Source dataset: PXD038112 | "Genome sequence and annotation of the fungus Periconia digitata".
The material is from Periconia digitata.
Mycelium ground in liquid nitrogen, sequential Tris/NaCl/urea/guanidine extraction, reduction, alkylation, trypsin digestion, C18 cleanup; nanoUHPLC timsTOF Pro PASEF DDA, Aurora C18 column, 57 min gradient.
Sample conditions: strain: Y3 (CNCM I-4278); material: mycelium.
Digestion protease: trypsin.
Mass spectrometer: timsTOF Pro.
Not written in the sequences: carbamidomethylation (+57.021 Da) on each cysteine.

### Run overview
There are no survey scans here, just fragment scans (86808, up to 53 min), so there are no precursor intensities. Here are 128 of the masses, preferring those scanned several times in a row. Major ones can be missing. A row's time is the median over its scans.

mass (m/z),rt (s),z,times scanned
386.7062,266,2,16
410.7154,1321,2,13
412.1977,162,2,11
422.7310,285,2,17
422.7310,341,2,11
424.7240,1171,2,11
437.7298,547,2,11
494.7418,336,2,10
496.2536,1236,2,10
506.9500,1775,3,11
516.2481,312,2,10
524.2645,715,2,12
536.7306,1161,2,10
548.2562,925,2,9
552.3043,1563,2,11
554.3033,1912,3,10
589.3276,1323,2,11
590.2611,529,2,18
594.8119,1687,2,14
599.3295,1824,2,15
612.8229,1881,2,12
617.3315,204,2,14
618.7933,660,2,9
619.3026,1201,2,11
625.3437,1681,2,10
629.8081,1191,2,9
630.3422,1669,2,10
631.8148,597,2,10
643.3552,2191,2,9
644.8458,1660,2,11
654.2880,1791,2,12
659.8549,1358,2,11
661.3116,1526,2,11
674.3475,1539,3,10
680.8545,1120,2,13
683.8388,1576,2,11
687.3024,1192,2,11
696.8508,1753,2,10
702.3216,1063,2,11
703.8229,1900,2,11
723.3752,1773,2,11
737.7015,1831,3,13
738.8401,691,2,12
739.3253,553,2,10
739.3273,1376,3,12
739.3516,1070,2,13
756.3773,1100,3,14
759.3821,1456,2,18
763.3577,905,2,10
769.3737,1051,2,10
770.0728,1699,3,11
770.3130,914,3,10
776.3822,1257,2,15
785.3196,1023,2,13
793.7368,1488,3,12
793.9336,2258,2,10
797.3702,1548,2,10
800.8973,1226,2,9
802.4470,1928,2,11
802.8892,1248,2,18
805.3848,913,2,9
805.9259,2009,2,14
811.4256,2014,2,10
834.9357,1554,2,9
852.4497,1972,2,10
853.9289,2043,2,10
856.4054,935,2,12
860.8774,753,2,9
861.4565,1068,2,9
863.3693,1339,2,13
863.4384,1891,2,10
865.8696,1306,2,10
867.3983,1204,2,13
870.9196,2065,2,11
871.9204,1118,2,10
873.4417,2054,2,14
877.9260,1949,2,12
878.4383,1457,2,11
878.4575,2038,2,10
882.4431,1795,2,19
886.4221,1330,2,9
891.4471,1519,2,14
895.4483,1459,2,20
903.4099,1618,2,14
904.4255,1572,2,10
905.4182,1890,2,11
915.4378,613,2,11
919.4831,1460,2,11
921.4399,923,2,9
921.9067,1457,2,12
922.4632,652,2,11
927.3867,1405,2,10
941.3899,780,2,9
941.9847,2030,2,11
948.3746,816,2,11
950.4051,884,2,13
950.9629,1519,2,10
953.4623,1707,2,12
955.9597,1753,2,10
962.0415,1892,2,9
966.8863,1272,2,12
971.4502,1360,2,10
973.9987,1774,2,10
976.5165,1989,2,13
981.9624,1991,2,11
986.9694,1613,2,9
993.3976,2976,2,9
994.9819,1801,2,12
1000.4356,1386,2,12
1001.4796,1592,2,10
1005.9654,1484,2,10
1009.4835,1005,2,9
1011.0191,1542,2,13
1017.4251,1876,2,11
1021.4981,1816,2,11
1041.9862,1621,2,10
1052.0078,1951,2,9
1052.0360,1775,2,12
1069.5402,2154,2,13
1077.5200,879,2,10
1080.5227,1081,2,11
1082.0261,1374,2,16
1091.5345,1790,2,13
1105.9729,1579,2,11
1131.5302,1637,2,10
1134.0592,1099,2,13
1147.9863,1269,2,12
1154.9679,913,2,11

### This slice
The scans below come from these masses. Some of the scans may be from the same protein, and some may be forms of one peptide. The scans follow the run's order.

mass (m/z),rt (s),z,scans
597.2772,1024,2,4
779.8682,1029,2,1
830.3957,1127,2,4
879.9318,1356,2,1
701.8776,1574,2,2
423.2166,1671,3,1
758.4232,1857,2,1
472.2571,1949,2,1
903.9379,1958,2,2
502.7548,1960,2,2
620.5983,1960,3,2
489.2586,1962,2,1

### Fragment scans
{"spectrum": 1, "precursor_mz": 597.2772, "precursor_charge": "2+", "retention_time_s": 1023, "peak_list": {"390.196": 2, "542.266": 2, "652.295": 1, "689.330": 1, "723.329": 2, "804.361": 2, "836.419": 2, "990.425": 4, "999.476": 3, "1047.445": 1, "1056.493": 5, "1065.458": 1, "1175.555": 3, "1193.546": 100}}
Ions assigned: {"390.196": "y_4+", "652.295": "y_6+ +FD", "723.329": "y_7+ +A", "836.419": "y_8+ +L", "999.476": "y_9+ +Y", "1056.493": "y_10+ +G", "542.266": "b_5+", "689.330": "b_6+ +F", "804.361": "b_7+ +D", "990.425": "b_9+ +GE", "1047.445": "b_10+ +G", "1193.546": "parent+"}
Ranked matches:
- HGYLAFDGEGK 99%
Source protein: N-acetyltransferase domain-containing protein (PDIGIT_LOCUS3487, A0A9W4U6Q7)

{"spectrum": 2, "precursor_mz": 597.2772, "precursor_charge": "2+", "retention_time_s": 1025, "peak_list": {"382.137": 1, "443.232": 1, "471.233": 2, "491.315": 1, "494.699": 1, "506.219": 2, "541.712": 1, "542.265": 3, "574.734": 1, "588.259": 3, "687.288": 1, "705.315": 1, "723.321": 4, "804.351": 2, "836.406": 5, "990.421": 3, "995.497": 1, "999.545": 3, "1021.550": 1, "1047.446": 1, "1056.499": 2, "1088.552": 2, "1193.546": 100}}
Same precursor as scan 1 and at about the same time. Shared peaks include scan 1's b_5+, b_7+, b_9+, b_10+, y_7+, y_8+ and y_10+.
Ions assigned: {"723.321": "y_7+", "836.406": "y_8+ +L", "1056.499": "y_10+ +GY", "471.233": "b_4+", "542.265": "b_5+ +A", "804.351": "b_7+ +FD", "990.421": "b_9+ +GE", "1047.446": "b_10+ +G", "705.315": "y_7-H2O+", "443.232": "a_4+", "1193.546": "parent+"}
Ranked matches:
- HGYLAFDGEGK 90%
Source protein: N-acetyltransferase domain-containing protein (PDIGIT_LOCUS3487, A0A9W4U6Q7)

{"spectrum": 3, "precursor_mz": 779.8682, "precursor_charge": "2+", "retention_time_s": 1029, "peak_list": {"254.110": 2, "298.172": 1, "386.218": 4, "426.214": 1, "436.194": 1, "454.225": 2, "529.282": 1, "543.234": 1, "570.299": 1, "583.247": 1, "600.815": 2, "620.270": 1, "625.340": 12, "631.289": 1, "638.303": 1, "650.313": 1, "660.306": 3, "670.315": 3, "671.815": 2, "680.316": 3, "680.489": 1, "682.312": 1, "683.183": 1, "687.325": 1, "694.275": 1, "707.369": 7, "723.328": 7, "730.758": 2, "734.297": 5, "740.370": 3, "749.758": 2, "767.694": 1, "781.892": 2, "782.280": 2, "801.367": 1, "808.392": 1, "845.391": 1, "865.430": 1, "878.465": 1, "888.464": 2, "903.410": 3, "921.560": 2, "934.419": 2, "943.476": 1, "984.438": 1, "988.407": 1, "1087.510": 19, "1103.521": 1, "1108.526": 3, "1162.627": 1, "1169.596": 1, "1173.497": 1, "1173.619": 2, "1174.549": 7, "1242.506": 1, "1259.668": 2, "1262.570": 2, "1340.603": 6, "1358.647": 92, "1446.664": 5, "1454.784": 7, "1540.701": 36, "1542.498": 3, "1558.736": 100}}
Ions assigned: {"386.218": "y_3+ +PNR", "625.340": "y_6+ +PAA", "740.370": "y_7+ +D", "1087.510": "y_10+ +PSY", "1174.549": "y_11+ +S", "631.289": "y_12++ +S", "1358.647": "y_13+ +P", "723.328": "y_14++ +S", "298.172": "b_3+ +LSP", "934.419": "b_9+", "1340.603": "y_13-H2O+", "454.225": "b_5-H2O+", "638.303": "b_7-H2O+", "801.367": "b_8-H2O+"}
Ranked matches:
- LSPSSPSYDPAAPNR 99%
Source protein: N-acetyltransferase domain-containing protein (PDIGIT_LOCUS3487, A0A9W4U6Q7)

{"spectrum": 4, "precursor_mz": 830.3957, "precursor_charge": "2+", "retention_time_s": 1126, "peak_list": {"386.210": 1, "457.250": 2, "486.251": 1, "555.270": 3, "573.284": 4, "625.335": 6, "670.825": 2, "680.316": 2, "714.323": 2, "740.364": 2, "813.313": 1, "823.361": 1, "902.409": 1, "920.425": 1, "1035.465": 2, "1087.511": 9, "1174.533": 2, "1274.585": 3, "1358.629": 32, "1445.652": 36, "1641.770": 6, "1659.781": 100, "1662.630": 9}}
Against scan 3, the neutral mass is about 101.06 Da heavier. The peaks in common include that scan's y_3+, y_6+, y_7+, y_10+, y_11+ and y_13+. Moved by the same mass: scan 3's b_9+ to 1035.465 (b_10+ here).
Ions assigned: {"386.210": "y_3+ +PNR", "457.250": "y_4+ +A", "625.335": "y_6+ +PA", "740.364": "y_7+ +D", "1087.511": "y_10+ +PSY", "1174.533": "y_11+ +S", "1358.629": "y_13+ +PS", "1445.652": "y_14+ +S", "486.251": "b_5+", "573.284": "b_6+ +S", "920.425": "b_9+ +PSY", "1035.465": "b_10+ +D", "1274.585": "b_13+ +PAA", "714.323": "y_14-H2O++", "555.270": "b_6-H2O+", "902.409": "b_9-H2O+", "1659.781": "parent+"}
Ranked matches:
- TLSPSSPSYDPAAPNR 99%
Source protein: N-acetyltransferase domain-containing protein (PDIGIT_LOCUS3487, A0A9W4U6Q7)

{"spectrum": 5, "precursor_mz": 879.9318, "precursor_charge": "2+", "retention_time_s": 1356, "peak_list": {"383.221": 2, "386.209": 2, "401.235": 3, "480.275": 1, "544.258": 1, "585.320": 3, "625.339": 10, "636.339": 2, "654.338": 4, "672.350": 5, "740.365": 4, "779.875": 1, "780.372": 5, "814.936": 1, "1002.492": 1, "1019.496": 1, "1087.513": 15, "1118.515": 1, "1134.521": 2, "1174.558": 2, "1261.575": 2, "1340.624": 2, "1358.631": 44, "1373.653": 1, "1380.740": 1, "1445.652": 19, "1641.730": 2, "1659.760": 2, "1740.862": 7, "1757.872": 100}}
Relative to scan 4, the neutral mass is about 99.07 Da heavier. The peaks in common include that scan's y_3+, y_6+, y_7+, y_10+, y_11+, y_13+ and y_14+. Shifted by that mass: scan 4's b_5+ to 585.320 (b_6+ here), b_6+ to 672.350 (b_7+ here), b_9+ to 1019.496 (b_10+ here), b_10+ to 1134.521 (b_11+ here), b_13+ to 1373.653 (b_14+ here).
Ions assigned: {"386.209": "y_3+ +PNR", "625.339": "y_6+ +PAA", "740.365": "y_7+ +D", "1087.513": "y_10+ +PSY", "544.258": "y_10++", "1174.558": "y_11+ +S", "1261.575": "y_12+ +S", "1358.631": "y_13+ +P", "1445.652": "y_14+ +S", "779.875": "y_15++ +L", "401.235": "b_4+", "585.320": "b_6+ +PS", "672.350": "b_7+ +S", "1019.496": "b_10+ +PSY", "1134.521": "b_11+ +D", "1373.653": "b_14+ +PAA", "1340.624": "y_13-H2O+", "383.221": "b_4-H2O+", "480.275": "b_5-H2O+", "654.338": "b_7-H2O+"}
Ranked matches:
- VTLSPSSPSYDPAAPNR 99%
Source protein: N-acetyltransferase domain-containing protein (PDIGIT_LOCUS3487, A0A9W4U6Q7)

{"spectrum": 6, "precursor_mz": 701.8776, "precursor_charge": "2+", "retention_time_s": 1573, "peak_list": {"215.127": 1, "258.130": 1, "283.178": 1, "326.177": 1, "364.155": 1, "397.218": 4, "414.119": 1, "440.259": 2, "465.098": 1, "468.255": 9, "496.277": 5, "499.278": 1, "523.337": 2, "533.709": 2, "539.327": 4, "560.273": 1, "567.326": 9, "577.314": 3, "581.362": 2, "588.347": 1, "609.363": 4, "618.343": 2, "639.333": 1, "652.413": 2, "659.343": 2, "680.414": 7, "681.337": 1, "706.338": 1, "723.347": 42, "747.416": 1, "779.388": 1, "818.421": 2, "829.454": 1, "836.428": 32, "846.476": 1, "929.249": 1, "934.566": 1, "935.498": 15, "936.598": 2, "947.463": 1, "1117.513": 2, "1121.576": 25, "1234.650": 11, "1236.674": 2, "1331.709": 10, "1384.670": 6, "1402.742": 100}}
Ions assigned: {"723.347": "y_6+", "836.428": "y_7+ +L", "935.498": "y_8+ +V", "1121.576": "y_9+ +W", "1234.650": "y_10+ +I", "1331.709": "y_11+ +P", "468.255": "b_4+", "567.326": "b_5+ +V", "680.414": "b_6+ +L", "818.421": "y_7-H2O+", "577.314": "b_10-H2O++", "440.259": "a_4+", "539.327": "a_5+", "652.413": "a_6+", "1402.742": "parent+", "397.218": "internal PIW"}
Ranked matches:
- APIWVLPEHQGR 99%
Source protein: N-acetyltransferase domain-containing protein (PDIGIT_LOCUS3487, A0A9W4U6Q7)

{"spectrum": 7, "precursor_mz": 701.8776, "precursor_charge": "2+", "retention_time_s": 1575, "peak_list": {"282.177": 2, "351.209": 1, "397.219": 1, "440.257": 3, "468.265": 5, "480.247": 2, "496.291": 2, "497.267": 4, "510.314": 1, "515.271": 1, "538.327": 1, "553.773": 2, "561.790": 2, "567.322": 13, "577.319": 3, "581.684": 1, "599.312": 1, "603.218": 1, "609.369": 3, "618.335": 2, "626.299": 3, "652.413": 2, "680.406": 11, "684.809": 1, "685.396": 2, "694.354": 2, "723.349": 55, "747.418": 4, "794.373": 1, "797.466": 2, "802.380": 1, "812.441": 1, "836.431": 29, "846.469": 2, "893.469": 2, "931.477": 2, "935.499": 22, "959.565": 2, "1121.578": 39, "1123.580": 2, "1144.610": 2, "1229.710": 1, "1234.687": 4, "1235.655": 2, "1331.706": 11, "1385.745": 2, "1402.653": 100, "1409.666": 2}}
Same precursor as scan 6 and at about the same time. The peaks in common include scan 6's b_4+, b_5+, b_6+, y_6+, y_7+, y_8+, y_9+ and y_11+.
Ions assigned: {"497.267": "y_4+", "626.299": "y_5+ +E", "723.349": "y_6+ +P", "836.431": "y_7+ +L", "935.499": "y_8+ +V", "1121.578": "y_9+ +W", "1234.687": "y_10+ +I", "1331.706": "y_11+ +P", "282.177": "b_3+ +API", "468.265": "b_4+ +W", "567.322": "b_5+ +V", "680.406": "b_6+ +L", "577.319": "b_10-H2O++", "652.413": "a_6+", "397.219": "internal PIW", "496.291": "internal PIWV", "609.369": "internal PIWVL"}
Ranked matches:
- APIWVLPEHQGR 99%
Source protein: N-acetyltransferase domain-containing protein (PDIGIT_LOCUS3487, A0A9W4U6Q7)

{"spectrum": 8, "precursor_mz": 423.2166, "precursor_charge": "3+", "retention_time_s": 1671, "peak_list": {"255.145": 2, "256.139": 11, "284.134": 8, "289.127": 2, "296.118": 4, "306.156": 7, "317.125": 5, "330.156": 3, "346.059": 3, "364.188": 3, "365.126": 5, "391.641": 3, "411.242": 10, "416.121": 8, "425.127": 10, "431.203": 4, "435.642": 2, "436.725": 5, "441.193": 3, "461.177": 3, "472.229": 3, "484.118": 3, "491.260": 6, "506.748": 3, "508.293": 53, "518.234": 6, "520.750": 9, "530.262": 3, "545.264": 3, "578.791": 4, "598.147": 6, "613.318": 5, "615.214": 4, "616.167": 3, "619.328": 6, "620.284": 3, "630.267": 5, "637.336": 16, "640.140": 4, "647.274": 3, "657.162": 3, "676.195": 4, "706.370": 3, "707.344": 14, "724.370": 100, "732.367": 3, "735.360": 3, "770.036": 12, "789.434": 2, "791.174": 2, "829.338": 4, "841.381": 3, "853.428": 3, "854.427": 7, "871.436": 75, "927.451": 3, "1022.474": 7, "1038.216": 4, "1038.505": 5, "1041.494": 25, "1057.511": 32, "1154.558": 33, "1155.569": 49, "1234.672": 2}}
Ions assigned: {"411.242": "y_3+ +HVR", "508.293": "y_4+ +P", "637.336": "y_5+ +E", "724.370": "y_6+ +S", "871.436": "y_7+ +F", "1057.511": "y_8+ +W", "1154.558": "y_9+ +P", "619.328": "y_5-H2O+", "707.344": "y_6-NH3+", "853.428": "y_7-H2O+", "520.750": "y_8-NH3++", "284.134": "internal PW", "431.203": "internal PWF", "518.234": "internal PWFS", "647.274": "internal PWFSE"}
Ranked matches:
- LPWFSEPHVR 99%
Source protein: N-acetyltransferase domain-containing protein (PDIGIT_LOCUS3487, A0A9W4U6Q7)

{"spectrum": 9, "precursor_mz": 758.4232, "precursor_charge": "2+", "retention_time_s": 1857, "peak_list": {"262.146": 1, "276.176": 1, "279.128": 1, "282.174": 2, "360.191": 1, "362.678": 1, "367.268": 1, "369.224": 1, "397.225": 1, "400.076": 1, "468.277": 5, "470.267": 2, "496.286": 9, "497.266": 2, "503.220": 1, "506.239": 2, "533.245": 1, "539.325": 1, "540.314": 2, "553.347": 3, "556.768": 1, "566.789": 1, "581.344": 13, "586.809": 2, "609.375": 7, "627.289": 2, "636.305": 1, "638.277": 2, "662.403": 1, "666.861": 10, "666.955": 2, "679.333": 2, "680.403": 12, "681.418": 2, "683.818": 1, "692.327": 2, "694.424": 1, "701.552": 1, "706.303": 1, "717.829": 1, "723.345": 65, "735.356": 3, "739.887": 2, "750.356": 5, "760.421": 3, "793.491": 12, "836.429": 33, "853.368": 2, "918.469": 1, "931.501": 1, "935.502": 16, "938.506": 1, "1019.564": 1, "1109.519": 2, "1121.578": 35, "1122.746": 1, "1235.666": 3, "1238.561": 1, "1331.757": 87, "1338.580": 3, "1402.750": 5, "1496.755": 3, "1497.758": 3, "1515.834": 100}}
Against scan 6, this peptide measures about 113.09 Da heavier. Shared peaks include scan 6's y_6+, y_7+, y_8+ and y_9+. Moved by the same mass: that scan's b_4+ to 581.344 (b_5+ here), b_5+ to 680.403 (b_6+ here), b_6+ to 793.491 (b_7+ here).
Ions assigned: {"360.191": "y_3+ +QGR", "497.266": "y_4+ +H", "723.345": "y_6+ +PE", "836.429": "y_7+ +L", "935.502": "y_8+ +V", "1121.578": "y_9+ +W", "1402.750": "y_12+ +API", "282.174": "b_3+ +LAP", "581.344": "b_5+ +IW", "680.403": "b_6+ +V", "793.491": "b_7+ +L", "918.469": "y_8-NH3+", "662.403": "b_6-H2O+", "553.347": "a_5+", "1515.834": "parent+", "496.286": "internal PIWV", "609.375": "internal PIWVL"}
Ranked matches:
- LAPIWVLPEHQGR 99%
Source protein: N-acetyltransferase domain-containing protein (PDIGIT_LOCUS3487, A0A9W4U6Q7)

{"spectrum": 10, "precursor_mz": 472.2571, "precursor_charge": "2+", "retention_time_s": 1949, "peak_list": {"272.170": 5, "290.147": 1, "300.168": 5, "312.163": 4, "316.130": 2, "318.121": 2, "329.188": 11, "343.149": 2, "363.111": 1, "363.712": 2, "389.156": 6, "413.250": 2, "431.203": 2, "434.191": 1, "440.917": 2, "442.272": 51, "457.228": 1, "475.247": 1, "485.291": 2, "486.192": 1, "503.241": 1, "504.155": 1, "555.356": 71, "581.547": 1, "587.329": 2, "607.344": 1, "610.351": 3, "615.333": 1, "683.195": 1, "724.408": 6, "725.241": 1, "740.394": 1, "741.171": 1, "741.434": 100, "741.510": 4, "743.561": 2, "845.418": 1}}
Ions assigned: {"329.188": "y_3+ +PGR", "442.272": "y_4+ +L", "555.356": "y_5+ +L", "741.434": "y_6+ +W", "389.156": "b_3+ +AMW", "615.333": "b_5+ +LL", "312.163": "y_3-NH3+", "724.408": "y_6-NH3+", "587.329": "a_5+", "300.168": "internal WL", "413.250": "internal WLL"}
Ranked matches:
- AMWLLPGR 98%
Source protein: N-acetyltransferase domain-containing protein (PDIGIT_LOCUS3487, A0A9W4U6Q7)

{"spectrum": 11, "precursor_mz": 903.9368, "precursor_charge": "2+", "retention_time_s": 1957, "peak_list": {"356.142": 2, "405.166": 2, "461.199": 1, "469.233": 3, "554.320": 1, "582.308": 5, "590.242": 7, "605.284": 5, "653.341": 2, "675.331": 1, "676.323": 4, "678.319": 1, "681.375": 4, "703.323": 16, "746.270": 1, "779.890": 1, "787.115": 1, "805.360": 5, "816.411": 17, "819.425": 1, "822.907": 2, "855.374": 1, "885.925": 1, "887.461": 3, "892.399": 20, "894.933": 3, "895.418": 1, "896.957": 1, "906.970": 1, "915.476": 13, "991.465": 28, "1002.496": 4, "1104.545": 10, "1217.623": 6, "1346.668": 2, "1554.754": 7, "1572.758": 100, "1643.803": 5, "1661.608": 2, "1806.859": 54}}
Ions assigned: {"405.166": "y_3+ +DDR", "605.284": "y_5+ +TV", "676.323": "y_6+ +A", "805.360": "y_7+ +E", "892.399": "y_8+ +S", "991.465": "y_9+ +V", "1104.545": "y_10+ +I", "1217.623": "y_11+ +L", "1346.668": "y_12+ +E", "1572.758": "y_14+ +PE", "1643.803": "y_15+ +A", "461.199": "b_4+", "590.242": "b_5+ +E", "703.323": "b_6+ +L", "816.411": "b_7+ +I", "915.476": "b_8+ +V", "1002.496": "b_9+ +S", "1554.754": "y_14-H2O+", "675.331": "a_6+", "894.933": "parent-H2O++", "895.418": "parent-NH3++", "1806.859": "parent+", "356.142": "internal PEE", "582.308": "internal PEELI", "681.375": "internal PEELIV"}
Ranked matches:
- YAPEELIVSEATVDDR 99%
Source protein: N-acetyltransferase domain-containing protein (PDIGIT_LOCUS3487, A0A9W4U6Q7)

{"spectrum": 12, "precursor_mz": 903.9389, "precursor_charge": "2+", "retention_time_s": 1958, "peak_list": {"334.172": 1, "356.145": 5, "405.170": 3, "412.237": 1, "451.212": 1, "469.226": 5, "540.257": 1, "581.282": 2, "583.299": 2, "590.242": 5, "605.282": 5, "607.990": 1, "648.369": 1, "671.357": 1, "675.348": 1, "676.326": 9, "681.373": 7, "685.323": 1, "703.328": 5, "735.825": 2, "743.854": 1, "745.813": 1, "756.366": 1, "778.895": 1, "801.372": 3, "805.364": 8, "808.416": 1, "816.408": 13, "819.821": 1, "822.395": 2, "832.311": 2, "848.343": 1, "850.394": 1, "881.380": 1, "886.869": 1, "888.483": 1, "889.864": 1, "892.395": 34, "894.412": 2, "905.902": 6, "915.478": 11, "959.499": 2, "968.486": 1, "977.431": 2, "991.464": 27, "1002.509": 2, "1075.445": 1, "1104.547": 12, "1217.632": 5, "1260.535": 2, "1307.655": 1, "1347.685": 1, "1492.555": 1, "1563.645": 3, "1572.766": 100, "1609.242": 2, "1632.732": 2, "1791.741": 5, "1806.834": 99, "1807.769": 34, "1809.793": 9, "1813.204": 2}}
Same precursor as scan 11 and at about the same time. The peaks in common include that scan's y_5+, y_6+, y_7+, y_8+, y_9+, y_10+, y_11+ and y_14+.
Ions assigned: {"405.170": "y_3+ +DDR", "605.282": "y_5+ +TV", "676.326": "y_6+ +A", "805.364": "y_7+ +E", "892.395": "y_8+ +S", "991.464": "y_9+ +V", "1104.547": "y_10+ +I", "1217.632": "y_11+ +L", "1572.766": "y_14+ +PEE", "590.242": "b_5+", "703.328": "b_6+ +L", "816.408": "b_7+ +I", "915.478": "b_8+ +V", "1002.509": "b_9+ +S", "356.145": "internal PEE", "469.226": "internal PEEL", "681.373": "internal PEELIV"}
Ranked matches:
- YAPEELIVSEATVDDR 99%
Source protein: N-acetyltransferase domain-containing protein (PDIGIT_LOCUS3487, A0A9W4U6Q7)

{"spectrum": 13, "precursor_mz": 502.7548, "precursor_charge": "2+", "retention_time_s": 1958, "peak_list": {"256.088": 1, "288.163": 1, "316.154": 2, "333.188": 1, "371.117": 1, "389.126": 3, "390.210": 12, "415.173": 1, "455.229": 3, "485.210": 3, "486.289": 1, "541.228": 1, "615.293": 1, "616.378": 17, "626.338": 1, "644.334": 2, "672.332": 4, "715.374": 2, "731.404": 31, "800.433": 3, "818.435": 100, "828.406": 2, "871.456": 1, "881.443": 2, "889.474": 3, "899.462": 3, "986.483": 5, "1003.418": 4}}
Ions assigned: {"333.188": "y_2+ +WK", "390.210": "y_3+ +G", "616.378": "y_5+ +LL", "731.404": "y_6+ +D", "818.435": "y_7+ +S", "889.474": "y_8+ +A", "389.126": "b_4+", "615.293": "b_6+ +LL", "800.433": "y_7-H2O+", "871.456": "y_8-H2O+", "256.088": "b_3-H2O+", "371.117": "b_4-H2O+"}
Ranked matches:
- DASDLLGWK 99%
Source protein: N-acetyltransferase domain-containing protein (PDIGIT_LOCUS3487, A0A9W4U6Q7)

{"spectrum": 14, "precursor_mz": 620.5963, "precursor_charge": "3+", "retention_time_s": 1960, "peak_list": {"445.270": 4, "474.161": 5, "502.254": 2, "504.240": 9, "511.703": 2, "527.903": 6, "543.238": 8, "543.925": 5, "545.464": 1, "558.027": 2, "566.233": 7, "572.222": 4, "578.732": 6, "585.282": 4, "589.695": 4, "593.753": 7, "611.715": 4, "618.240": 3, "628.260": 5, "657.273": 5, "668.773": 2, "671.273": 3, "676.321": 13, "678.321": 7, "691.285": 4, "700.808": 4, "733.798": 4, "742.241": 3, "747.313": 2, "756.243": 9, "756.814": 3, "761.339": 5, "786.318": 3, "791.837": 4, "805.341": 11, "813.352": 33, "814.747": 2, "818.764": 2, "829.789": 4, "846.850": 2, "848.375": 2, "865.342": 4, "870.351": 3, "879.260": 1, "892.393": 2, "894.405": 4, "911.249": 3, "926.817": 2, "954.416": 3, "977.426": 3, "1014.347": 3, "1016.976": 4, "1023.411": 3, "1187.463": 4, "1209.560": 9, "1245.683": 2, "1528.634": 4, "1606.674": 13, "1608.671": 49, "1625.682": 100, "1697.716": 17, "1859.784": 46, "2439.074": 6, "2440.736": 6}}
Ions assigned: nothing assigned
Ranked matches: no peptide assigned

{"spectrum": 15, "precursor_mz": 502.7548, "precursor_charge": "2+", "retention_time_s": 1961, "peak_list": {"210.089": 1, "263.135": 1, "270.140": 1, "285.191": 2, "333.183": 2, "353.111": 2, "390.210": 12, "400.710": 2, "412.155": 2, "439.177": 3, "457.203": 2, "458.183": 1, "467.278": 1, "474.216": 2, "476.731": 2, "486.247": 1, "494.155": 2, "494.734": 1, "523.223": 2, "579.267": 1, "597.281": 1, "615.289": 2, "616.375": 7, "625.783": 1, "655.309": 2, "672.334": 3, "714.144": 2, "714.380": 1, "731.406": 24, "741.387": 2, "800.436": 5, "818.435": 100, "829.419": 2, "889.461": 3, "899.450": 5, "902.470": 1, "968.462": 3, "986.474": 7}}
The same precursor as scan 13 and at about the same time. Recurring here: that scan's b_6+, y_2+, y_3+, y_5+, y_6+, y_7+ and y_8+.
Ions assigned: {"333.183": "y_2+ +WK", "390.210": "y_3+ +G", "616.375": "y_5+ +LL", "731.406": "y_6+ +D", "818.435": "y_7+ +S", "889.461": "y_8+ +A", "615.289": "b_6+", "714.380": "y_6-NH3+", "800.436": "y_7-H2O+", "400.710": "y_7-H2O++", "597.281": "b_6-H2O+"}
Ranked matches:
- DASDLLGWK 99%
Source protein: N-acetyltransferase domain-containing protein (PDIGIT_LOCUS3487, A0A9W4U6Q7)

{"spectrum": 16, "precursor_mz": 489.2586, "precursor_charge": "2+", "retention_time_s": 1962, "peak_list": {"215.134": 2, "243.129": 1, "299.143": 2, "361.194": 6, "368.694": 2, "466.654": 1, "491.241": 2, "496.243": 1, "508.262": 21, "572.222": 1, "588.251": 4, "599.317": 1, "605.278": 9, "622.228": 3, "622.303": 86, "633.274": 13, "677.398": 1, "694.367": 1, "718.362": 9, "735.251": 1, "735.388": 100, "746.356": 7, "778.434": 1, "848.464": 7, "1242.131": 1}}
Ions assigned: {"361.194": "y_2+ +WR", "508.262": "y_3+ +F", "622.303": "y_4+ +N", "735.388": "y_5+ +I", "848.464": "y_6+ +I", "243.129": "b_2+ +EI", "605.278": "y_4-NH3+", "718.362": "y_5-NH3+", "599.317": "b_5-H2O+", "215.134": "a_2+"}
Ranked matches:
- EIINFWR 99%
Source protein: N-acetyltransferase domain-containing protein (PDIGIT_LOCUS3487, A0A9W4U6Q7)

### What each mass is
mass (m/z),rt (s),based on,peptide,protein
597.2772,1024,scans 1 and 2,HGYLAFDGEGK,N-acetyltransferase domain-containing protein (A0A9W4U6Q7)
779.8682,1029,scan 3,LSPSSPSYDPAAPNR,N-acetyltransferase domain-containing protein (A0A9W4U6Q7)
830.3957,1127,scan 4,TLSPSSPSYDPAAPNR,N-acetyltransferase domain-containing protein (A0A9W4U6Q7)
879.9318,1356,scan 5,VTLSPSSPSYDPAAPNR,N-acetyltransferase domain-containing protein (A0A9W4U6Q7)
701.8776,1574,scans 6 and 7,APIWVLPEHQGR,N-acetyltransferase domain-containing protein (A0A9W4U6Q7)
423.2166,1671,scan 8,LPWFSEPHVR,N-acetyltransferase domain-containing protein (A0A9W4U6Q7)
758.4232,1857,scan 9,LAPIWVLPEHQGR,N-acetyltransferase domain-containing protein (A0A9W4U6Q7)
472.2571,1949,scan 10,AMWLLPGR,N-acetyltransferase domain-containing protein (A0A9W4U6Q7)
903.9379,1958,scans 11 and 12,YAPEELIVSEATVDDR,N-acetyltransferase domain-containing protein (A0A9W4U6Q7)
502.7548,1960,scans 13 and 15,DASDLLGWK,N-acetyltransferase domain-containing protein (A0A9W4U6Q7)
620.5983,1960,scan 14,unknown,-
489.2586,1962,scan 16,EIINFWR,N-acetyltransferase domain-containing protein (A0A9W4U6Q7)

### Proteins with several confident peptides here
- Scans 1, 2, 3, 4, 5, 6, 7, 8, 9, 10, 11, 12, 13, 15 and 16: 11 peptides of N-acetyltransferase domain-containing protein (PDIGIT_LOCUS3487, A0A9W4U6Q7). These scans cover residues 11-26, 68-77, 81-97, 102-109, 113-119, 121-129, 175-187 and 225-235 of its 254 residues.